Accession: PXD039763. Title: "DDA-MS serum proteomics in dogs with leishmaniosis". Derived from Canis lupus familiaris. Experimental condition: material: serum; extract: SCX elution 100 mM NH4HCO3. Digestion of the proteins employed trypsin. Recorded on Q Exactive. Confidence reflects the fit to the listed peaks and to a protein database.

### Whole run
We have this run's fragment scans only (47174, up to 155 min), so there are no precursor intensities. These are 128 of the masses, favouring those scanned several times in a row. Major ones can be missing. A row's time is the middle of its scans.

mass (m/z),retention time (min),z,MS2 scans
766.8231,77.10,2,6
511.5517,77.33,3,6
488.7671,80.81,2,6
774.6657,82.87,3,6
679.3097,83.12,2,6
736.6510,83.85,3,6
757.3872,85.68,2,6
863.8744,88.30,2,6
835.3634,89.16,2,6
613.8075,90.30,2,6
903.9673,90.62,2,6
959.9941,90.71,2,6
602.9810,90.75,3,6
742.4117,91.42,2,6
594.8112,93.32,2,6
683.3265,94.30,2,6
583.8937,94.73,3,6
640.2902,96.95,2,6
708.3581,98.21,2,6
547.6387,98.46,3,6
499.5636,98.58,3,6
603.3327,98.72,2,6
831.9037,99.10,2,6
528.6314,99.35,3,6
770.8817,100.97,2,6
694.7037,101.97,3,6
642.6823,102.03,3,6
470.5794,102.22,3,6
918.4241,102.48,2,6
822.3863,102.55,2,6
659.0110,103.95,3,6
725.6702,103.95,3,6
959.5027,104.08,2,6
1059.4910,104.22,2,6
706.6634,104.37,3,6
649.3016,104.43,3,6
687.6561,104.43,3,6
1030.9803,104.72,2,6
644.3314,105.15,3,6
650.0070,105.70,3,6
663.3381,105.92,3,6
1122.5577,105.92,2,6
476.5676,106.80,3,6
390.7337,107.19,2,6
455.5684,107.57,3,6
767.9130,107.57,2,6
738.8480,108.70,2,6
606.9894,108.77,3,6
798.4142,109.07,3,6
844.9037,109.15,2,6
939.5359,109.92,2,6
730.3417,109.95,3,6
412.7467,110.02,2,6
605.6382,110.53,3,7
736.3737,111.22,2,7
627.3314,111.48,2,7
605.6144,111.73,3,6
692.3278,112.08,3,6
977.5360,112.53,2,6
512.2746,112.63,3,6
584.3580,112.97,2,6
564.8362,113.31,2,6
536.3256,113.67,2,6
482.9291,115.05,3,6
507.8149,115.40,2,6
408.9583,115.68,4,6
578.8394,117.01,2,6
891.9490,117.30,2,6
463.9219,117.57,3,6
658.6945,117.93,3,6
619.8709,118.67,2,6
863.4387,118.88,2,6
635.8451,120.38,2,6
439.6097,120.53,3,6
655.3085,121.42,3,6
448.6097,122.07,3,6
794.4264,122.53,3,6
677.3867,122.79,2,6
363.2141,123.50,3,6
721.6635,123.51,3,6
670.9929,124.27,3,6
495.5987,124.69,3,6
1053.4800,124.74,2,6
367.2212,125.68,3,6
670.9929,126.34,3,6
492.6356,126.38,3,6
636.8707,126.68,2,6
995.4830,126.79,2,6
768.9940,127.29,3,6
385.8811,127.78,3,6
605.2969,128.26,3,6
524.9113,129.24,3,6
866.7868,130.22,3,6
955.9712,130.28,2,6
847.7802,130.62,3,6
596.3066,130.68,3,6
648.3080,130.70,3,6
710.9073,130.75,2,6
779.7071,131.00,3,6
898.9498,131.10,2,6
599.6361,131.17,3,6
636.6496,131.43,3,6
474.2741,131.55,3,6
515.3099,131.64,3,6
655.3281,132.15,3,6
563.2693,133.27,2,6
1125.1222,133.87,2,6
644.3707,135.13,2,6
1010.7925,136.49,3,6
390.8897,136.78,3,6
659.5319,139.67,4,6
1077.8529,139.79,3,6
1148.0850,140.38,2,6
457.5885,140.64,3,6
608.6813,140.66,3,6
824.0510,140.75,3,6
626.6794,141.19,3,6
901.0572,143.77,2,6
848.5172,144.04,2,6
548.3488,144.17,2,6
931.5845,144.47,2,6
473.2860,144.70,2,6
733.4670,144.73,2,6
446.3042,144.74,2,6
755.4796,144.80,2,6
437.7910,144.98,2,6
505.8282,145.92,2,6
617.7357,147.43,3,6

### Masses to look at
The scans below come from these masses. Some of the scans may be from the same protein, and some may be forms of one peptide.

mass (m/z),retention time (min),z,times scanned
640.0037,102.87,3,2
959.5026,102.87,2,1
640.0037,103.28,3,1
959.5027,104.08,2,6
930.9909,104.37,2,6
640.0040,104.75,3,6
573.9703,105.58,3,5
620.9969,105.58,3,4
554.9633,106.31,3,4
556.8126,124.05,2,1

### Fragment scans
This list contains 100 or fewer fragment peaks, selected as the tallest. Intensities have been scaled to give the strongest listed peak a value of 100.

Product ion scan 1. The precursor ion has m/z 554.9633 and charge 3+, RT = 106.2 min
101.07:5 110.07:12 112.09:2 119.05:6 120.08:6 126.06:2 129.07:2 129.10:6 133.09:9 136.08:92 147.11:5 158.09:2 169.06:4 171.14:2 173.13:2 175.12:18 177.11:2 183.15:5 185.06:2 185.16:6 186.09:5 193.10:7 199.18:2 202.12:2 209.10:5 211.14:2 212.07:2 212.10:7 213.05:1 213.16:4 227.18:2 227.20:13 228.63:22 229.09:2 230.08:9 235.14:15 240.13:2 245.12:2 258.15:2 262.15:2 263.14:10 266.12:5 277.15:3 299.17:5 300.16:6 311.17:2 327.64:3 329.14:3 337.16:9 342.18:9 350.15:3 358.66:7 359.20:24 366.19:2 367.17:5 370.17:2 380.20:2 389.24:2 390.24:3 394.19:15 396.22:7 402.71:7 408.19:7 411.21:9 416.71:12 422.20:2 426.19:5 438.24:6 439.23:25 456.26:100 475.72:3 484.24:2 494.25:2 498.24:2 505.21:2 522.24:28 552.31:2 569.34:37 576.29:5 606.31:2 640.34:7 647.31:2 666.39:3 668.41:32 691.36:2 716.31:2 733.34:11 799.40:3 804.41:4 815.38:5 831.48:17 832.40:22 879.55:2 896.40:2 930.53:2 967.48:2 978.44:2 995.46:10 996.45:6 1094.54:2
Candidate sequences: {"GQAHQPNVYVLPPSR": "99%"}
Source protein: Ig-like domain-containing protein (A0A8I3P2N6)
Labelled peaks: {"y1 +R": 175.12, "y2 +S": 262.15, "y3 +P": 359.20, "y4 +P": 456.26, "y4++": 228.63, "y5 +L": 569.34, "y6 +V": 668.41, "y7 +Y": 831.48, "y8 +V": 930.53, "b2 +GQ": 186.09, "b5 +AHQ": 522.24, "b7 +PN": 733.34, "b7++": 367.17, "b8 +V": 832.40, "b8++": 416.71, "b9 +Y": 995.46, "b9++": 498.24, "b10 +V": 1094.54, "y2-NH3": 245.12, "y3-NH3": 342.18, "y4-H2O": 438.24, "y4-NH3": 439.23, "b2-NH3": 169.06, "b5-NH3": 505.21, "b7-NH3": 716.31, "b7-NH3++": 358.66, "b8-NH3": 815.38, "b8-NH3++": 408.19, "b9-NH3": 978.44, "a2": 158.09, "a5": 494.25, "a8": 804.41, "a9": 967.48, "int. LP-CO": 183.15, "int. VL-CO": 185.16, "int. AH": 209.10, "int. LP": 211.14, "int. PN": 212.10, "int. VL": 213.16, "int. VY-CO": 235.14, "int. VY": 263.14, "int. HQ": 266.12, "int. PNV": 311.17, "int. QAH": 337.16, "Imm-Q": 101.07, "Imm-H": 110.07, "Imm-R-NH3": 112.09, "Imm-Y": 136.08}

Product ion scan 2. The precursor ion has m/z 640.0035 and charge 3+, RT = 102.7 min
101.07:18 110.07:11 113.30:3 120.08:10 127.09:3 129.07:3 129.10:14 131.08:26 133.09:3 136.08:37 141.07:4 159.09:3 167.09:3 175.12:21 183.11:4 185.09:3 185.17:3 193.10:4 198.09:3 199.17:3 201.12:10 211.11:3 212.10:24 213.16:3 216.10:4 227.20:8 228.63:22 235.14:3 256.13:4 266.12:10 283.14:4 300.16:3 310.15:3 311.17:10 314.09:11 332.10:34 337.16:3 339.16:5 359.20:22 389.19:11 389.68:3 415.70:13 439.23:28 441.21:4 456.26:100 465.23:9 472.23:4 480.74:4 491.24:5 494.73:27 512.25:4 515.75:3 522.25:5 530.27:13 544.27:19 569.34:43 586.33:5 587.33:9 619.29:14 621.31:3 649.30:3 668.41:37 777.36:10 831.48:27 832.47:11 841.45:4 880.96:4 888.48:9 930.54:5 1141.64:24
Compared with scan 1, this peptide measures about 255.12 Da heavier. Recurring here: that scan's y1, y3, y4, y4++, y5, y6, y7 and y8. Moved by the same mass, divided by the ion's charge: scan 1's b2 to 441.21 (b4 here), b5 to 777.36 (b7 here), b7++ to 494.73 (b9++ here), b8++ to 544.27 (b10++ here).
Candidate sequences: {"[Carbamidomethyl]-TPGQAHQPNVYVLPPSR": "70%"}
Source protein: Ig-like domain-containing protein (A0A8I3P2N6), if the peptide is right
Labelled peaks: {"y1 +R": 175.12, "y3 +PS": 359.20, "y4 +P": 456.26, "y4++": 228.63, "y5 +L": 569.34, "y6 +V": 668.41, "y7 +Y": 831.48, "y8 +V": 930.54, "y10 +PN": 1141.64, "b2 +[Carbamidomethyl]-TP": 256.13, "b4 +GQ": 441.21, "b5 +A": 512.25, "b6 +H": 649.30, "b7 +Q": 777.36, "b7++": 389.19, "b9++ +PN": 494.73, "b10++ +V": 544.27, "y4-NH3": 439.23, "a1": 131.08, "a6": 621.31, "int. PS": 185.09, "int. VL-CO": 185.17, "int. PN": 212.10, "int. VL": 213.16, "int. HQ": 266.12, "int. PGQ": 283.14, "int. PNV": 311.17, "int. QAH": 337.16, "int. PGQAH": 491.24, "int. PGQAHQ": 619.29, "Imm-Q": 101.07, "Imm-H": 110.07, "Imm-Y": 136.08}

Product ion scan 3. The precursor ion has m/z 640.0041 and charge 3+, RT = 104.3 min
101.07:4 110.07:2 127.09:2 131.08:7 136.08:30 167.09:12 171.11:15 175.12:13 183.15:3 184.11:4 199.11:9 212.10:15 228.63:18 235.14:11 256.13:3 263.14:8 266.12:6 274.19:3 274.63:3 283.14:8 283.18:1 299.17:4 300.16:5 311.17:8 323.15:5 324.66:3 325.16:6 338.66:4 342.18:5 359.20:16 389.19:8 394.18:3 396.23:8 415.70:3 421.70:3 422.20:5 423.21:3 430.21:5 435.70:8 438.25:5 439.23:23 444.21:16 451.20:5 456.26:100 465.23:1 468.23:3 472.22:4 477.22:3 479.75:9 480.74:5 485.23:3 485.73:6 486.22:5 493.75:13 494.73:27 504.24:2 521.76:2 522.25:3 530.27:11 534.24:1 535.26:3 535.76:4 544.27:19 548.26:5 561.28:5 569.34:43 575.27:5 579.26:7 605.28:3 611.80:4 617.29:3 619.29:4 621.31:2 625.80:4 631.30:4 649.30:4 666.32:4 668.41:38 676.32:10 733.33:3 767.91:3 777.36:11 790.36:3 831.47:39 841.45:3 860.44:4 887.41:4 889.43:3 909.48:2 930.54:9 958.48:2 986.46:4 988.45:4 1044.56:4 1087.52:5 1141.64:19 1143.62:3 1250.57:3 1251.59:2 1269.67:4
Against scan 1, this peptide measures about 255.12 Da heavier. The peaks in common include scan 1's y1, y3, y4, y4++, y5, y6, y7 and y8. Shifted by that mass, divided by the ion's charge: that scan's b5 to 777.36 (b7 here), b7 to 988.45 (b9 here), b7++ to 494.73 (b9++ here), b8 to 1087.52 (b10 here), b8++ to 544.27 (b10++ here).
Candidate sequences: {"TPGQAH[Carbamidomethyl]QPNVYVLPPSR": "75%"}
Source protein: Ig-like domain-containing protein (A0A8I3P2N6), if the peptide is right
Labelled peaks: {"y1 +R": 175.12, "y3 +PS": 359.20, "y4 +P": 456.26, "y4++": 228.63, "y5 +L": 569.34, "y6 +V": 668.41, "y7 +Y": 831.47, "y8 +V": 930.54, "y10 +PN": 1141.64, "y13++ +AH[Carbamidomethyl]Q": 767.91, "b2 +TP": 199.11, "b3 +G": 256.13, "b6 +QAH[Carbamidomethyl]": 649.30, "b6++": 325.16, "b7 +Q": 777.36, "b7++": 389.19, "b9 +PN": 988.45, "b9++": 494.73, "b10 +V": 1087.52, "b10++": 544.27, "b11++ +Y": 625.80, "y3-NH3": 342.18, "y4-H2O": 438.25, "y4-NH3": 439.23, "b6-H2O": 631.30, "b9-H2O++": 485.73, "b9-NH3++": 486.22, "b10-H2O++": 535.26, "b10-NH3++": 535.76, "b11-NH3++": 617.29, "b12-H2O++": 666.32, "a2": 171.11, "a6": 621.31, "int. PN-CO": 184.11, "int. PN": 212.10, "int. VY-CO": 235.14, "int. VY": 263.14, "int. AH[Carbamidomethyl]": 266.12, "int. PGQ": 283.14, "int. PNV": 311.17, "int. H[Carbamidomethyl]Q": 323.15, "int. QAH[Carbamidomethyl]": 394.18, "int. GQAH[Carbamidomethyl]": 451.20, "int. H[Carbamidomethyl]QPN": 534.24, "int. PGQAH[Carbamidomethyl]": 548.26, "int. PGQAH[Carbamidomethyl]Q": 676.32, "Imm-Q": 101.07, "Imm-H": 110.07, "Imm-Y": 136.08}

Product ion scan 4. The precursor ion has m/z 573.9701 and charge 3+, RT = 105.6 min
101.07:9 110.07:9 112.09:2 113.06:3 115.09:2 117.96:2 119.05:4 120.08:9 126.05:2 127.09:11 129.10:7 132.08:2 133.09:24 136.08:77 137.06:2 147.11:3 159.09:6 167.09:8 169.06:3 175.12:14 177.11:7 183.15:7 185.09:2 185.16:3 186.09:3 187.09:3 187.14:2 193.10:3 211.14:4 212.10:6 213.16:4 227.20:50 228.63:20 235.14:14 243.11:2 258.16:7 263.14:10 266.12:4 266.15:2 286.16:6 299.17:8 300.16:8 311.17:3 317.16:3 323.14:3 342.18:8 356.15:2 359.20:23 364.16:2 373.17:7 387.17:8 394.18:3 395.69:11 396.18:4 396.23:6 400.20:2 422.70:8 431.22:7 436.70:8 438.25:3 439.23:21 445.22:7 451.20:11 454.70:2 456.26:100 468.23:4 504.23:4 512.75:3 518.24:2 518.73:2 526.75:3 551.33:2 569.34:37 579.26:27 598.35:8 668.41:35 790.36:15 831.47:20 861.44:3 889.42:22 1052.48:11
Relative to scan 1, this peptide measures about 57.02 Da heavier. Recurring here: scan 1's b2, y1, y3, y4, y4++, y5, y6 and y7. Moved by the same mass, divided by the ion's charge: scan 1's b5 to 579.26, b7 to 790.36, b7++ to 395.69, b8 to 889.42, b8++ to 445.22.
Candidate sequences: {"GQAH[Carbamidomethyl]QPNVYVLPPSR": "60%", "[Carbamidomethyl]-GQAHQPNVYVLPPSR": "10%"}
Source protein: Ig-like domain-containing protein (A0A8I3P2N6), if the peptide is right
Labelled peaks for the leading candidate: {"y1 +R": 175.12, "y3 +PS": 359.20, "y4 +P": 456.26, "y4++": 228.63, "y5 +L": 569.34, "y6 +V": 668.41, "y7 +Y": 831.47, "b2 +GQ": 186.09, "b4 +AH[Carbamidomethyl]": 451.20, "b5 +Q": 579.26, "b7 +PN": 790.36, "b7++": 395.69, "b8 +V": 889.42, "b8++": 445.22, "b9++ +Y": 526.75, "y3-NH3": 342.18, "y4-H2O": 438.25, "y4-NH3": 439.23, "y5-H2O": 551.33, "b2-NH3": 169.06, "b7-NH3++": 387.17, "b8-NH3++": 436.70, "b9-NH3++": 518.24, "int. LP-CO": 183.15, "int. PS": 185.09, "int. VL-CO": 185.16, "int. LP": 211.14, "int. PN": 212.10, "int. VL": 213.16, "int. VY-CO": 235.14, "int. VY": 263.14, "int. AH[Carbamidomethyl]": 266.12, "int. QAH[Carbamidomethyl]": 394.18, "Imm-Q": 101.07, "Imm-H": 110.07, "Imm-R-NH3": 112.09, "Imm-Y": 136.08}

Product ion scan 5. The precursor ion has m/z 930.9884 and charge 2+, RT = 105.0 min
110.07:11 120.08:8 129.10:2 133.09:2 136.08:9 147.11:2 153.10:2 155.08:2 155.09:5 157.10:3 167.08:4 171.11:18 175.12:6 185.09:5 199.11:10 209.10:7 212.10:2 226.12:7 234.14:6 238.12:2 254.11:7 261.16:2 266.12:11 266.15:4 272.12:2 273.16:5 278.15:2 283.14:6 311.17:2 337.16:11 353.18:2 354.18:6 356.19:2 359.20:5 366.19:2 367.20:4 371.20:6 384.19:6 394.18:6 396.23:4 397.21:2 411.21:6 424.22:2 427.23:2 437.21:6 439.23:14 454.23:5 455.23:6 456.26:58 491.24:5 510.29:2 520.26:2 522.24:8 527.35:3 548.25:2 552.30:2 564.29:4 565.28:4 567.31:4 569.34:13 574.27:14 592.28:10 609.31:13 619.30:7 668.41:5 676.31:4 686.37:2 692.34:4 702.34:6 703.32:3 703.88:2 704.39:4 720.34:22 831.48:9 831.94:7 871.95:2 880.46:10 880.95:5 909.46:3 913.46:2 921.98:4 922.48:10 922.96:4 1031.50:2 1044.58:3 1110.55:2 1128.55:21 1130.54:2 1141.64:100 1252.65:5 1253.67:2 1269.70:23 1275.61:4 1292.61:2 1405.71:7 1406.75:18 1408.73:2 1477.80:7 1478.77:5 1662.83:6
Relative to scan 1, this peptide measures about 198.09 Da heavier. The peaks in common include that scan's y1, y3, y4, y5, y6 and y7. Moved by the same mass: scan 1's b2 to 384.19 (b4 here), b5 to 720.34 (b7 here), b10 to 1292.61 (b12 here).
Candidate sequences: {"TPGQAHQPNVYVLPPSR": "99%"}
Source protein: Ig-like domain-containing protein (A0A8I3P2N6)
Labelled peaks: {"y1 +R": 175.12, "y3 +PS": 359.20, "y4 +P": 456.26, "y5 +L": 569.34, "y6 +V": 668.41, "y7 +Y": 831.48, "y9 +NV": 1044.58, "y10 +P": 1141.64, "y11 +Q": 1269.70, "y12 +H": 1406.75, "y12++": 703.88, "y13 +A": 1477.80, "y15++ +GQ": 831.94, "y16++ +P": 880.46, "b2 +TP": 199.11, "b4 +GQ": 384.19, "b5 +A": 455.23, "b6 +H": 592.28, "b7 +Q": 720.34, "b12": 1292.61, "b13 +L": 1405.71, "y4-NH3": 439.23, "y11-NH3": 1252.65, "y16-NH3++": 871.95, "b3-H2O": 238.12, "b5-H2O": 437.21, "b6-H2O": 574.27, "b7-H2O": 702.34, "b7-NH3": 703.32, "b12-NH3": 1275.61, "a2": 171.11, "a4": 356.19, "a5": 427.23, "a6": 564.29, "a7": 692.34, "prec-H2O++": 921.98, "prec-NH3++": 922.48, "int. PG": 155.08, "int. PS-CO": 157.10, "int. PS-H2O": 167.08, "int. PS": 185.09, "int. AH": 209.10, "int. PN": 212.10, "int. QP": 226.12, "int. HQ": 266.12, "int. PGQ": 283.14, "int. PNV": 311.17, "int. QAH": 337.16, "int. PGQA": 354.18, "int. GQAH": 394.18, "int. PGQAH": 491.24, "int. PGQAHQ": 619.30, "Imm-H": 110.07, "Imm-Y": 136.08}

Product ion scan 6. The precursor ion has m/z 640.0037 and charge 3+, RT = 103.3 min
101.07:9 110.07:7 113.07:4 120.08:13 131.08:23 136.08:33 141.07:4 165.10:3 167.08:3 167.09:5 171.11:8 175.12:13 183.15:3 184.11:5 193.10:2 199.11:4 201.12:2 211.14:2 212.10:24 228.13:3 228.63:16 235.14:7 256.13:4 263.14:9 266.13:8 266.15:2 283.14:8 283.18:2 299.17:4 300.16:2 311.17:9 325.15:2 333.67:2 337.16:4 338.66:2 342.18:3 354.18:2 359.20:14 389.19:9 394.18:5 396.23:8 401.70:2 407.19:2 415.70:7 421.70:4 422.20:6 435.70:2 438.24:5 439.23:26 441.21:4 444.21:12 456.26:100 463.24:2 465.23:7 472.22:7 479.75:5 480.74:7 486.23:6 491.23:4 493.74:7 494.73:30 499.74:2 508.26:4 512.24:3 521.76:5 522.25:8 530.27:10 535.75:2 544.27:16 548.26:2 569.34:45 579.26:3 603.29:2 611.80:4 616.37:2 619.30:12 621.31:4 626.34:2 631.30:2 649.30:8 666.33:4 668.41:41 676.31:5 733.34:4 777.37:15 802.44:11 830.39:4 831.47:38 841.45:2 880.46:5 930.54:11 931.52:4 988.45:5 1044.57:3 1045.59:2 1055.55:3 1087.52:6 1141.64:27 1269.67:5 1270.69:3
Compared with scan 5, this peptide measures about 57.03 Da heavier. The peaks in common include that scan's y3, y4, y5, y6, y7, y9, y10 and y16++. Moved by the same mass: that scan's b2 to 256.13, b4 to 441.21, b5 to 512.24, b6 to 649.30, b7 to 777.37.
Candidate sequences: {"[Carbamidomethyl]-TPGQAHQPNVYVLPPSR": "70%"}
Source protein: Ig-like domain-containing protein (A0A8I3P2N6), if the peptide is right
Labelled peaks: {"y1 +R": 175.12, "y3 +PS": 359.20, "y4 +P": 456.26, "y4++": 228.63, "y5 +L": 569.34, "y6 +V": 668.41, "y7 +Y": 831.47, "y8 +V": 930.54, "y9 +N": 1044.57, "y10 +P": 1141.64, "y11 +Q": 1269.67, "y16++": 880.46, "b2 +[Carbamidomethyl]-TP": 256.13, "b4 +GQ": 441.21, "b5 +A": 512.24, "b6 +H": 649.30, "b6++": 325.15, "b7 +Q": 777.37, "b7++": 389.19, "b9 +PN": 988.45, "b9++": 494.73, "b10 +V": 1087.52, "b10++": 544.27, "y3-NH3": 342.18, "y4-H2O": 438.24, "y4-NH3": 439.23, "y11-H2O++": 626.34, "b6-H2O": 631.30, "b9-NH3++": 486.23, "b10-NH3++": 535.75, "b12-H2O++": 666.33, "a1": 131.08, "a2": 228.13, "a6": 621.31, "int. LP-CO": 183.15, "int. PN-CO": 184.11, "int. LP": 211.14, "int. PN": 212.10, "int. VY-CO": 235.14, "int. VY": 263.14, "int. HQ": 266.13, "int. PGQ": 283.14, "int. PNV": 311.17, "int. QAH": 337.16, "int. PGQA": 354.18, "int. GQAH": 394.18, "int. PGQAH": 491.23, "int. PGQAHQ": 619.30, "Imm-Q": 101.07, "Imm-H": 110.07, "Imm-Y": 136.08}

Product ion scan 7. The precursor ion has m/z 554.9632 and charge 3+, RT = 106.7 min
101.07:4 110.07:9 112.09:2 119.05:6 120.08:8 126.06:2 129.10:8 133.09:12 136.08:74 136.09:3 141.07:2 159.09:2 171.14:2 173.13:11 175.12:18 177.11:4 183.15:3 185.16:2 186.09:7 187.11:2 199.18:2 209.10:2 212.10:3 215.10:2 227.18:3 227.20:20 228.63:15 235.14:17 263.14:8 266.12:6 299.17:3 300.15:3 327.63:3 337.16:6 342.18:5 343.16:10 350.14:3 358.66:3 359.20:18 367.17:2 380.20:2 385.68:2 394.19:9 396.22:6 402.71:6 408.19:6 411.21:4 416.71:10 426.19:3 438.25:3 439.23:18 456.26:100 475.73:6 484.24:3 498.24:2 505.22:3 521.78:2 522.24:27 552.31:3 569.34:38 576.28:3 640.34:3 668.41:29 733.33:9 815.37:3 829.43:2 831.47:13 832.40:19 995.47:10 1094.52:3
Same precursor as scan 1. Shared peaks include scan 1's b10, y1, y3, y4, y4++, y5, y6 and y7.
Candidate sequences: {"GQAHQPNVYVLPPSR": "99%"}
Source protein: Ig-like domain-containing protein (A0A8I3P2N6)
Labelled peaks: {"y1 +R": 175.12, "y3 +PS": 359.20, "y4 +P": 456.26, "y4++": 228.63, "y5 +L": 569.34, "y6 +V": 668.41, "y7 +Y": 831.47, "b2 +GQ": 186.09, "b4 +AH": 394.19, "b5 +Q": 522.24, "b7 +PN": 733.33, "b7++": 367.17, "b8 +V": 832.40, "b8++": 416.71, "b9 +Y": 995.47, "b9++": 498.24, "b10 +V": 1094.52, "y3-NH3": 342.18, "y4-H2O": 438.25, "y4-NH3": 439.23, "y5-NH3": 552.31, "b5-NH3": 505.22, "b7-NH3++": 358.66, "b8-NH3": 815.37, "b8-NH3++": 408.19, "int. AH": 209.10, "int. PN": 212.10, "int. VY-CO": 235.14, "int. VY": 263.14, "int. HQ": 266.12, "int. QAH": 337.16, "Imm-Q": 101.07, "Imm-H": 110.07, "Imm-R-NH3": 112.09, "Imm-Y": 136.08}

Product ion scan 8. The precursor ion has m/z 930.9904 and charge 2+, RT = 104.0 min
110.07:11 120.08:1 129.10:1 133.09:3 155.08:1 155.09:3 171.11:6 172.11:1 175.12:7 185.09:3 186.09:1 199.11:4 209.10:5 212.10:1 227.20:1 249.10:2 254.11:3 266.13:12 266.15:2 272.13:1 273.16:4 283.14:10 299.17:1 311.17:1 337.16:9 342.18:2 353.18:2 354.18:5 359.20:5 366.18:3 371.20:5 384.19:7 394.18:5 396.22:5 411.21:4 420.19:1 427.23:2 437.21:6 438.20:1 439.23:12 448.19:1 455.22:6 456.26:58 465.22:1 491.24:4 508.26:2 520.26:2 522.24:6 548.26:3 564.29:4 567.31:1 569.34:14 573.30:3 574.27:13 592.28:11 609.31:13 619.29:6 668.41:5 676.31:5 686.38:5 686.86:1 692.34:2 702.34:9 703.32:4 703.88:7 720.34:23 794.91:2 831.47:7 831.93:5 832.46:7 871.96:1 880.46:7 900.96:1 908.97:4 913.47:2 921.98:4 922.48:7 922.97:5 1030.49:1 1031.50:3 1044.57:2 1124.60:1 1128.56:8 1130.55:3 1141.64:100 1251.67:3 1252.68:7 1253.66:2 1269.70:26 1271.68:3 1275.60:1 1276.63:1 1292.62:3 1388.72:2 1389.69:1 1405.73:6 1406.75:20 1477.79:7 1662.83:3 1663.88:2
Same precursor as scan 5. Shared peaks include that scan's y9, y10, y11, y12, y12++, y13, y15++ and y16++.
Candidate sequences: {"TPGQAHQPNVYVLPPSR": "99%"}
Source protein: Ig-like domain-containing protein (A0A8I3P2N6)
Labelled peaks: {"y1 +R": 175.12, "y3 +PS": 359.20, "y4 +P": 456.26, "y5 +L": 569.34, "y6 +V": 668.41, "y7 +Y": 831.47, "y9 +NV": 1044.57, "y10 +P": 1141.64, "y11 +Q": 1269.70, "y12 +H": 1406.75, "y12++": 703.88, "y13 +A": 1477.79, "y15++ +GQ": 831.93, "y16++ +P": 880.46, "b2 +TP": 199.11, "b4 +GQ": 384.19, "b5 +A": 455.22, "b6 +H": 592.28, "b7 +Q": 720.34, "b10 +PNV": 1030.49, "b13 +YVL": 1405.73, "y3-NH3": 342.18, "y4-NH3": 439.23, "y10-NH3": 1124.60, "y11-H2O": 1251.67, "y11-NH3": 1252.68, "y14-NH3++": 794.91, "y16-NH3++": 871.96, "b4-H2O": 366.18, "b5-H2O": 437.21, "b5-NH3": 438.20, "b6-H2O": 574.27, "b7-H2O": 702.34, "b7-NH3": 703.32, "b12-NH3": 1275.60, "b13-NH3": 1388.72, "a2": 171.11, "a5": 427.23, "a6": 564.29, "a7": 692.34, "prec-H2O++": 921.98, "prec-NH3++": 922.48, "int. PG": 155.08, "int. PS": 185.09, "int. GQ": 186.09, "int. AH": 209.10, "int. PN": 212.10, "int. HQ": 266.13, "int. PGQ": 283.14, "int. PNV": 311.17, "int. QAH": 337.16, "int. PGQA": 354.18, "int. GQAH": 394.18, "int. QAHQ": 465.22, "int. PGQAH": 491.24, "int. PNVYV": 573.30, "int. PGQAHQ": 619.29, "Imm-H": 110.07}

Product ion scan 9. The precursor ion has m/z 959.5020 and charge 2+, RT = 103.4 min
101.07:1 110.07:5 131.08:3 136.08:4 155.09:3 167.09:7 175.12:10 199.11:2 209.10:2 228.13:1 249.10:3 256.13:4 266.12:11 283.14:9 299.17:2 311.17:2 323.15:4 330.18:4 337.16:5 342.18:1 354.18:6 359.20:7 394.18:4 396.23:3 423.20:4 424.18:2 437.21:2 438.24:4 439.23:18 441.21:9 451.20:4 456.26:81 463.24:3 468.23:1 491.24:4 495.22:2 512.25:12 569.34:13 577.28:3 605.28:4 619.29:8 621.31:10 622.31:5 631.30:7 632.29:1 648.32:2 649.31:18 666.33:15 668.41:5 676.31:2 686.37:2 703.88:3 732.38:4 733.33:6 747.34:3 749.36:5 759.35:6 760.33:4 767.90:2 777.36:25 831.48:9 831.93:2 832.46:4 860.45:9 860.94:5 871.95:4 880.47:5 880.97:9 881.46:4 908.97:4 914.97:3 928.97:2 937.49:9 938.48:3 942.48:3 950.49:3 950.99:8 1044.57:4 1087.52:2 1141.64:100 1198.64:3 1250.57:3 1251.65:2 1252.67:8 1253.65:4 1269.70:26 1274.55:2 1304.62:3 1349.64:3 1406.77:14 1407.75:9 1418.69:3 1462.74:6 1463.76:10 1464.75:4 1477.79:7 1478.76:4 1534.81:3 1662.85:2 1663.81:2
Candidate sequences: no reliable match

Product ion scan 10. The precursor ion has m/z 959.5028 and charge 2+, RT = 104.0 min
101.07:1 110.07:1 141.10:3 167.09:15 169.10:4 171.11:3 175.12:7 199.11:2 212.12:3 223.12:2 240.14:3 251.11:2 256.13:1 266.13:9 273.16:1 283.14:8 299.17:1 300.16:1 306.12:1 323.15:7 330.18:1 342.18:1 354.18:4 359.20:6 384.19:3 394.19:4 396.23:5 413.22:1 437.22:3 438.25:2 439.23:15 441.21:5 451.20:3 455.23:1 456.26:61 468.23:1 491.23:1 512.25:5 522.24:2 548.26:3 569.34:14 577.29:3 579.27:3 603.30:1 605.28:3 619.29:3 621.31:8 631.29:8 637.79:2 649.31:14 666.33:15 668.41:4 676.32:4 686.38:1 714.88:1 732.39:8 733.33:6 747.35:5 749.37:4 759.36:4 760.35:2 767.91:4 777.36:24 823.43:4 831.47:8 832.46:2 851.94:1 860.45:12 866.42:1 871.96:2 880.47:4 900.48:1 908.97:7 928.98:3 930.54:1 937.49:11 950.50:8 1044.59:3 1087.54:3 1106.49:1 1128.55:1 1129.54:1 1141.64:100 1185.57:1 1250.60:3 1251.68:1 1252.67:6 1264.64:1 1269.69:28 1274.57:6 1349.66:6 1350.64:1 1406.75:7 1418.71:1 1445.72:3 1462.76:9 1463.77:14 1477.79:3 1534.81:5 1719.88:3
Against scan 8, the neutral mass is about 57.02 Da heavier. Shared peaks include that scan's y3, y4, y5, y6, y7, y9, y10 and y11. Moved by the same mass: that scan's b6 to 649.31, b7 to 777.36, b10 to 1087.54, b13 to 1462.76, y12 to 1463.77.
Candidate sequences: {"TPGQAH[Carbamidomethyl]QPNVYVLPPSR": "90%"}
Source protein: Ig-like domain-containing protein (A0A8I3P2N6)
Labelled peaks: {"y1 +R": 175.12, "y3 +PS": 359.20, "y4 +P": 456.26, "y5 +L": 569.34, "y6 +V": 668.41, "y7 +Y": 831.47, "y8 +V": 930.54, "y9 +N": 1044.59, "y10 +P": 1141.64, "y11 +Q": 1269.69, "y12 +H[Carbamidomethyl]": 1463.77, "y12++": 732.39, "y13 +A": 1534.81, "y13++": 767.91, "y15 +GQ": 1719.88, "y15++": 860.45, "y16++ +P": 908.97, "b2 +TP": 199.11, "b3 +G": 256.13, "b4 +Q": 384.19, "b5 +A": 455.23, "b6 +H[Carbamidomethyl]": 649.31, "b7 +Q": 777.36, "b10 +PNV": 1087.54, "b11 +Y": 1250.60, "b12 +V": 1349.66, "b13 +L": 1462.76, "y3-NH3": 342.18, "y4-H2O": 438.25, "y4-NH3": 439.23, "y11-H2O": 1251.68, "y11-NH3": 1252.67, "y14-NH3++": 823.43, "y15-NH3++": 851.94, "y16-NH3++": 900.48, "b5-H2O": 437.22, "b6-H2O": 631.29, "b7-NH3": 760.35, "b12-H2O++": 666.33, "b13-NH3": 1445.72, "a2": 171.11, "a6": 621.31, "a7": 749.37, "prec-H2O++": 950.50, "int. AH[Carbamidomethyl]": 266.13, "int. PGQ": 283.14, "int. H[Carbamidomethyl]Q": 323.15, "int. PGQA": 354.18, "int. QAH[Carbamidomethyl]": 394.19, "int. GQAH[Carbamidomethyl]": 451.20, "int. AH[Carbamidomethyl]QP": 491.23, "int. QAH[Carbamidomethyl]Q": 522.24, "int. PGQAH[Carbamidomethyl]": 548.26, "int. PGQAH[Carbamidomethyl]Q": 676.32, "Imm-Q": 101.07, "Imm-H": 110.07}

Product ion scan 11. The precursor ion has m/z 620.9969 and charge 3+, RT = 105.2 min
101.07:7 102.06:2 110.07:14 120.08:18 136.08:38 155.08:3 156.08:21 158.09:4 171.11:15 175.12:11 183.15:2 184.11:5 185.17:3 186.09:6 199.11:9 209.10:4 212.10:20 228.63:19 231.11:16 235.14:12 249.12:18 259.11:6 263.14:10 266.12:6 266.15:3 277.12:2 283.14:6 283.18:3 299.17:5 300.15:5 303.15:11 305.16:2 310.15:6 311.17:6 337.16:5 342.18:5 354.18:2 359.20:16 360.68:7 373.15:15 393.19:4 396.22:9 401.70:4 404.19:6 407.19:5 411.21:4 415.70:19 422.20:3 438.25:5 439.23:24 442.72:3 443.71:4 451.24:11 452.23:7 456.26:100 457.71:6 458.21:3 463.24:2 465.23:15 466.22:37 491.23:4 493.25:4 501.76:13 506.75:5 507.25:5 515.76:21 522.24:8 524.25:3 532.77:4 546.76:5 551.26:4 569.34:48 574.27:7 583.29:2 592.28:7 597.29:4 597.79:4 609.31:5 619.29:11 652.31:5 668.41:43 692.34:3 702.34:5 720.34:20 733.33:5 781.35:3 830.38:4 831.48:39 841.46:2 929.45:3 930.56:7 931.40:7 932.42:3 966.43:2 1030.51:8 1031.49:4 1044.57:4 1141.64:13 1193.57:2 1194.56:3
Same neutral mass as scan 8, at another charge. The peaks in common include scan 8's b10, y1, y3, y4, y5, y6, y7 and y10.
Candidate sequences: {"TPGQAHQPNVYVLPPSR": "99%"}
Source protein: Ig-like domain-containing protein (A0A8I3P2N6)
Labelled peaks: {"y1 +R": 175.12, "y3 +PS": 359.20, "y4 +P": 456.26, "y4++": 228.63, "y5 +L": 569.34, "y6 +V": 668.41, "y7 +Y": 831.48, "y10 +PNV": 1141.64, "b2 +TP": 199.11, "b6": 592.28, "b7 +Q": 720.34, "b7++": 360.68, "b9++ +PN": 466.22, "b10 +V": 1030.51, "b10++": 515.76, "b11 +Y": 1193.57, "b11++": 597.29, "y1-NH3": 158.09, "y3-NH3": 342.18, "y4-H2O": 438.25, "y4-NH3": 439.23, "b6-H2O": 574.27, "b7-H2O": 702.34, "b9-NH3++": 457.71, "b10-H2O++": 506.75, "a2": 171.11, "int. PG": 155.08, "int. PN-CO": 184.11, "int. GQ": 186.09, "int. AH": 209.10, "int. PN": 212.10, "int. VY-CO": 235.14, "int. VY": 263.14, "int. HQ": 266.12, "int. PGQ": 283.14, "int. PNV": 311.17, "int. QAH": 337.16, "int. PGQA": 354.18, "int. PGQAH": 491.23, "int. PGQAHQ": 619.29, "Imm-Q": 101.07, "Imm-H": 110.07, "Imm-Y": 136.08, "b10-H2O++ isotope": 507.25, "b11++ isotope": 597.79, "b11 isotope": 1194.56}

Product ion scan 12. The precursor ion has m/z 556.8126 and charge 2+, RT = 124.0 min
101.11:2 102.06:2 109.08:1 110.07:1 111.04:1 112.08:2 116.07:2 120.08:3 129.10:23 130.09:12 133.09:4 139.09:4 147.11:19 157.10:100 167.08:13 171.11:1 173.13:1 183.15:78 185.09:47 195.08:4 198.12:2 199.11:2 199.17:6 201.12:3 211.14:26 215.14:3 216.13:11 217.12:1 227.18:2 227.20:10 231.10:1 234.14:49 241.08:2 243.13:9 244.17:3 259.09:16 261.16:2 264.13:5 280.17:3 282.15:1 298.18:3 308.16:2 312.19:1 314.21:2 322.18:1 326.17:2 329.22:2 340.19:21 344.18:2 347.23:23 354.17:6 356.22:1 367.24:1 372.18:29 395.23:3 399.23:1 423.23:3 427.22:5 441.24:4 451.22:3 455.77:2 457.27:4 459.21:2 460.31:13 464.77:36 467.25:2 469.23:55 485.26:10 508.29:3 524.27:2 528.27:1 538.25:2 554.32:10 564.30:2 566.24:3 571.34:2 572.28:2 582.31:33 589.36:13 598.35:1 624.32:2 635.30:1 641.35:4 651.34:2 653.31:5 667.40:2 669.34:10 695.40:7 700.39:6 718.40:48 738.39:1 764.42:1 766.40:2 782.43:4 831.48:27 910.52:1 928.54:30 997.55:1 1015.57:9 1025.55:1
Candidate sequences: {"PSPIEEIISK": "99%"}
Source protein: Ig-like domain-containing protein (A0A8I3P2N6)
Labelled peaks: {"y1 +K": 147.11, "y2 +S": 234.14, "y3 +I": 347.23, "y4 +I": 460.31, "y5 +E": 589.36, "y6 +E": 718.40, "y7 +I": 831.48, "y8 +P": 928.54, "y8++": 464.77, "y9 +S": 1015.57, "y9++": 508.29, "b2 +PS": 185.09, "b3 +P": 282.15, "b4 +I": 395.23, "b5 +E": 524.27, "b6 +E": 653.31, "b7 +I": 766.40, "y1-H2O": 129.10, "y1-NH3": 130.09, "y2-H2O": 216.13, "y2-NH3": 217.12, "y3-H2O": 329.22, "y5-H2O": 571.34, "y6-H2O": 700.39, "y8-H2O": 910.52, "y8-H2O++": 455.77, "y9-H2O": 997.55, "b2-H2O": 167.08, "b3-H2O": 264.13, "b6-H2O": 635.30, "a2": 157.10, "a4": 367.24, "int. IS-CO": 173.13, "int. PI-CO": 183.15, "int. IS": 201.12, "int. PI": 211.14, "int. IE-CO": 215.14, "int. II": 227.18, "int. EE-CO": 231.10, "int. EE-H2O": 241.08, "int. IE": 243.13, "int. EE": 259.09, "int. SPI-H2O": 280.17, "int. SPI": 298.18, "int. IIS": 314.21, "int. PIE-H2O": 322.18, "int. PIE": 340.19, "int. IEE-H2O": 354.17, "int. EII": 356.22, "int. IEE": 372.18, "int. SPIE": 427.22, "int. PIEE": 469.23, "int. IEEI": 485.26, "int. PIEEI": 582.31, "int. PIEEII": 695.40, "Imm-K": 101.11, "Imm-E": 102.06}

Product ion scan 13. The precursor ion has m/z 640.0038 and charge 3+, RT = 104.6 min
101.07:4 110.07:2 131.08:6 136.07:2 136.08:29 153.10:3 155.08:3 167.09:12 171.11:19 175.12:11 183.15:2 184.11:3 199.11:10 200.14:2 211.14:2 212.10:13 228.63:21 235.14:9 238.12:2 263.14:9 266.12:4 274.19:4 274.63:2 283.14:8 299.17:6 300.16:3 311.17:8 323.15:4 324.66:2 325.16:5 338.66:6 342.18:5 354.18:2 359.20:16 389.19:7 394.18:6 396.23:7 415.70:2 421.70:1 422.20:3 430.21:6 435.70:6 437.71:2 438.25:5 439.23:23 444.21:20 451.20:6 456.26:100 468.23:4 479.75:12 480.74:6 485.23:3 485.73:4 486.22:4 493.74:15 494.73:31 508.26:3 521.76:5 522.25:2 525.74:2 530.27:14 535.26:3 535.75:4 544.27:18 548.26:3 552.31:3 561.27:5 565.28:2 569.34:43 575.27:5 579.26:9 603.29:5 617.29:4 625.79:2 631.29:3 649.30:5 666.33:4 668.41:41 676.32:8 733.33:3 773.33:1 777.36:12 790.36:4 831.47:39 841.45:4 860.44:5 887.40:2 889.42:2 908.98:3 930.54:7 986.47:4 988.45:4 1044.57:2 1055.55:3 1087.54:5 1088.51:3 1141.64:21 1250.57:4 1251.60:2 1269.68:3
Same neutral mass as scan 10, at another charge. The peaks in common include that scan's y5, y6, y7, y8, y10, y11, y15++ and y16++.
Candidate sequences: {"TPGQAH[Carbamidomethyl]QPNVYVLPPSR": "70%"}
Source protein: Ig-like domain-containing protein (A0A8I3P2N6), if the peptide is right
Labelled peaks: {"y1 +R": 175.12, "y3 +PS": 359.20, "y4 +P": 456.26, "y4++": 228.63, "y5 +L": 569.34, "y6 +V": 668.41, "y7 +Y": 831.47, "y8 +V": 930.54, "y10 +PN": 1141.64, "y11 +Q": 1269.68, "y15++": 860.44, "y16++ +P": 908.98, "b2 +TP": 199.11, "b6": 649.30, "b6++": 325.16, "b7 +Q": 777.36, "b7++": 389.19, "b8++ +P": 437.71, "b9 +N": 988.45, "b9++": 494.73, "b10 +V": 1087.54, "b10++": 544.27, "b11++ +Y": 625.79, "y3-NH3": 342.18, "y4-H2O": 438.25, "y4-NH3": 439.23, "y5-NH3": 552.31, "b3-H2O": 238.12, "b6-H2O": 631.29, "b9-H2O++": 485.73, "b9-NH3++": 486.22, "b10-H2O++": 535.26, "b10-NH3++": 535.75, "b11-NH3++": 617.29, "b12-H2O++": 666.33, "a2": 171.11, "int. PG": 155.08, "int. LP-CO": 183.15, "int. PN-CO": 184.11, "int. LP": 211.14, "int. PN": 212.10, "int. VY-CO": 235.14, "int. VY": 263.14, "int. AH[Carbamidomethyl]": 266.12, "int. PGQ": 283.14, "int. PNV": 311.17, "int. H[Carbamidomethyl]Q": 323.15, "int. PGQA": 354.18, "int. QAH[Carbamidomethyl]": 394.18, "int. PGQAH[Carbamidomethyl]": 548.26, "int. PGQAH[Carbamidomethyl]Q": 676.32, "Imm-Q": 101.07, "Imm-H": 110.07, "Imm-Y": 136.08}

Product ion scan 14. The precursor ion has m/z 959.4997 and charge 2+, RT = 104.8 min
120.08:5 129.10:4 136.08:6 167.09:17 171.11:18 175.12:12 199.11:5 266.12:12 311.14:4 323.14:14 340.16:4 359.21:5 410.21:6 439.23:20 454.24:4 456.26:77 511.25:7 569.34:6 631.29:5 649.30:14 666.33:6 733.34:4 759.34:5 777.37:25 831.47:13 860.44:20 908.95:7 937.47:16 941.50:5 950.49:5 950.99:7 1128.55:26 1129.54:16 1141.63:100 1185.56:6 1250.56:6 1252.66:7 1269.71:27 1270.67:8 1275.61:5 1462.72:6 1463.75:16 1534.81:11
The same precursor as scan 10. The peaks in common include that scan's y3, y4, y5, y7, y10, y11, y13 and y15++.
Candidate sequences: {"TPGQAH[Carbamidomethyl]QPNVYVLPPSR": "75%"}
Source protein: Ig-like domain-containing protein (A0A8I3P2N6), if the peptide is right
Labelled peaks: {"y1 +R": 175.12, "y3 +PS": 359.21, "y4 +P": 456.26, "y5 +L": 569.34, "y7 +YV": 831.47, "y10 +PNV": 1141.63, "y11 +Q": 1269.71, "y13 +AH[Carbamidomethyl]": 1534.81, "y15++ +GQ": 860.44, "b2 +TP": 199.11, "b6": 649.30, "b7 +Q": 777.37, "b13": 1462.72, "y4-NH3": 439.23, "y11-NH3": 1252.66, "b6-H2O": 631.29, "b7-H2O": 759.34, "b12-H2O++": 666.33, "a2": 171.11, "prec-H2O++": 950.49, "prec-NH3++": 950.99, "int. AH[Carbamidomethyl]": 266.12, "int. H[Carbamidomethyl]Q": 323.14, "int. QPN": 340.16, "Imm-Y": 136.08}

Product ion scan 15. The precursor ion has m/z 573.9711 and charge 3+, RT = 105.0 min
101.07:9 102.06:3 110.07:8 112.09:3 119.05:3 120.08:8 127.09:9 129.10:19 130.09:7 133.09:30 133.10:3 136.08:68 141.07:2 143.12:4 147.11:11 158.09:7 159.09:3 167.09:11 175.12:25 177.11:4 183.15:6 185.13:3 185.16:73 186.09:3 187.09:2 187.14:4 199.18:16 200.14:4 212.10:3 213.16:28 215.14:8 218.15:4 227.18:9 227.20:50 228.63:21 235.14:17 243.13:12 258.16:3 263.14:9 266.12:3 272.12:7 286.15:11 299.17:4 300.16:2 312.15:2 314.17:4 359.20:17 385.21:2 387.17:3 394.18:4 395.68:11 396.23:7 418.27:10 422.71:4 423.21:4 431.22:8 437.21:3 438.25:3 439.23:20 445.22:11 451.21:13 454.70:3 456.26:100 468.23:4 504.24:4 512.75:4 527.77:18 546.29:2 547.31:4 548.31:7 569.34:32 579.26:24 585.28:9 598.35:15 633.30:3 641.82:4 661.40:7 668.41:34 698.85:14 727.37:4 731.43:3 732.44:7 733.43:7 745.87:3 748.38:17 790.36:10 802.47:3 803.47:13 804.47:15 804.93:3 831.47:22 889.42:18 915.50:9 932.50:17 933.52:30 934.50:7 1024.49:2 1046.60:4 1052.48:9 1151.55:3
Against scan 1, this peptide measures about 57.02 Da heavier. Recurring here: scan 1's b2, y1, y3, y4, y4++, y5, y6 and y7. Shifted by that mass, divided by the ion's charge: scan 1's b5 to 579.26, b7 to 790.36, b7++ to 395.68, b8 to 889.42, b8++ to 445.22.
Candidate sequences: {"GQAH[Carbamidomethyl]QPNVYVLPPSR": "65%", "[Carbamidomethyl]-GQAHQPNVYVLPPSR": "10%"}
Source protein: Ig-like domain-containing protein (A0A8I3P2N6), if the peptide is right
Labelled peaks for the leading candidate: {"y1 +R": 175.12, "y3 +PS": 359.20, "y4 +P": 456.26, "y4++": 228.63, "y5 +L": 569.34, "y6 +V": 668.41, "y7 +Y": 831.47, "b2 +GQ": 186.09, "b4 +AH[Carbamidomethyl]": 451.21, "b5 +Q": 579.26, "b7 +PN": 790.36, "b7++": 395.68, "b8 +V": 889.42, "b8++": 445.22, "b9 +Y": 1052.48, "b10 +V": 1151.55, "y4-H2O": 438.25, "y4-NH3": 439.23, "b7-NH3++": 387.17, "a2": 158.09, "a4": 423.21, "int. QAH[Carbamidomethyl]": 394.18, "Imm-Q": 101.07, "Imm-H": 110.07, "Imm-R-NH3": 112.09, "Imm-Y": 136.08}

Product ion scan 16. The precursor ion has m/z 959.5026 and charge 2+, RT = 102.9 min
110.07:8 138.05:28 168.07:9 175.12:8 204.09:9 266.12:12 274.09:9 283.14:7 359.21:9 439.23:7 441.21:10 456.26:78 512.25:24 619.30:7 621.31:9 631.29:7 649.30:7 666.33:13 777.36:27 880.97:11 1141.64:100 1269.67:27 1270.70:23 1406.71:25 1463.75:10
Candidate sequences: {"[Carbamidomethyl]-TPGQAHQPNVYVLPPSR": "40%"}
Source protein: Ig-like domain-containing protein (A0A8I3P2N6), if the peptide is right
Labelled peaks: {"y1 +R": 175.12, "y3 +PS": 359.21, "y4 +P": 456.26, "y10": 1141.64, "b4": 441.21, "b5 +A": 512.25, "b6 +H": 649.30, "b7 +Q": 777.36, "y4-NH3": 439.23, "b6-H2O": 631.29, "b12-H2O++": 666.33, "a6": 621.31, "int. HQ": 266.12, "int. PGQ": 283.14, "int. PGQAHQ": 619.30, "Imm-H": 110.07}

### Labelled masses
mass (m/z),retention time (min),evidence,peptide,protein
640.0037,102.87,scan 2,[Carbamidomethyl]-TPGQAHQPNVYVLPPSR (uncertain),"Ig-like domain-containing protein (A0A8I3P2N6), if the peptide is right"
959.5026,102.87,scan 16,[Carbamidomethyl]-TPGQAHQPNVYVLPPSR (only a guess),"Ig-like domain-containing protein (A0A8I3P2N6), if the peptide is right"
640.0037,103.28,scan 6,[Carbamidomethyl]-TPGQAHQPNVYVLPPSR (uncertain),"Ig-like domain-containing protein (A0A8I3P2N6), if the peptide is right"
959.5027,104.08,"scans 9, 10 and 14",TPGQAH[Carbamidomethyl]QPNVYVLPPSR,Ig-like domain-containing protein (A0A8I3P2N6)
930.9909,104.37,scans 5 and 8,TPGQAHQPNVYVLPPSR,Ig-like domain-containing protein (A0A8I3P2N6)
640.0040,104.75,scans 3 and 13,TPGQAH[Carbamidomethyl]QPNVYVLPPSR (uncertain),"Ig-like domain-containing protein (A0A8I3P2N6), if the peptide is right"
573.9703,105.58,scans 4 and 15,GQAH[Carbamidomethyl]QPNVYVLPPSR (uncertain),"Ig-like domain-containing protein (A0A8I3P2N6), if the peptide is right"
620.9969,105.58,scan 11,TPGQAHQPNVYVLPPSR,Ig-like domain-containing protein (A0A8I3P2N6)
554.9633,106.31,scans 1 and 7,GQAHQPNVYVLPPSR,Ig-like domain-containing protein (A0A8I3P2N6)
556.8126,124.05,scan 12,PSPIEEIISK,Ig-like domain-containing protein (A0A8I3P2N6)

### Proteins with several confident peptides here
- Scans 1, 5, 7, 8, 10, 11 and 12: 3 peptides of Ig-like domain-containing protein (A0A8I3P2N6). These scans cover residues 352-378 of its 472 residues. Scans 2, 3, 4, 6, 13, 14, 15 and 16 may belong here too.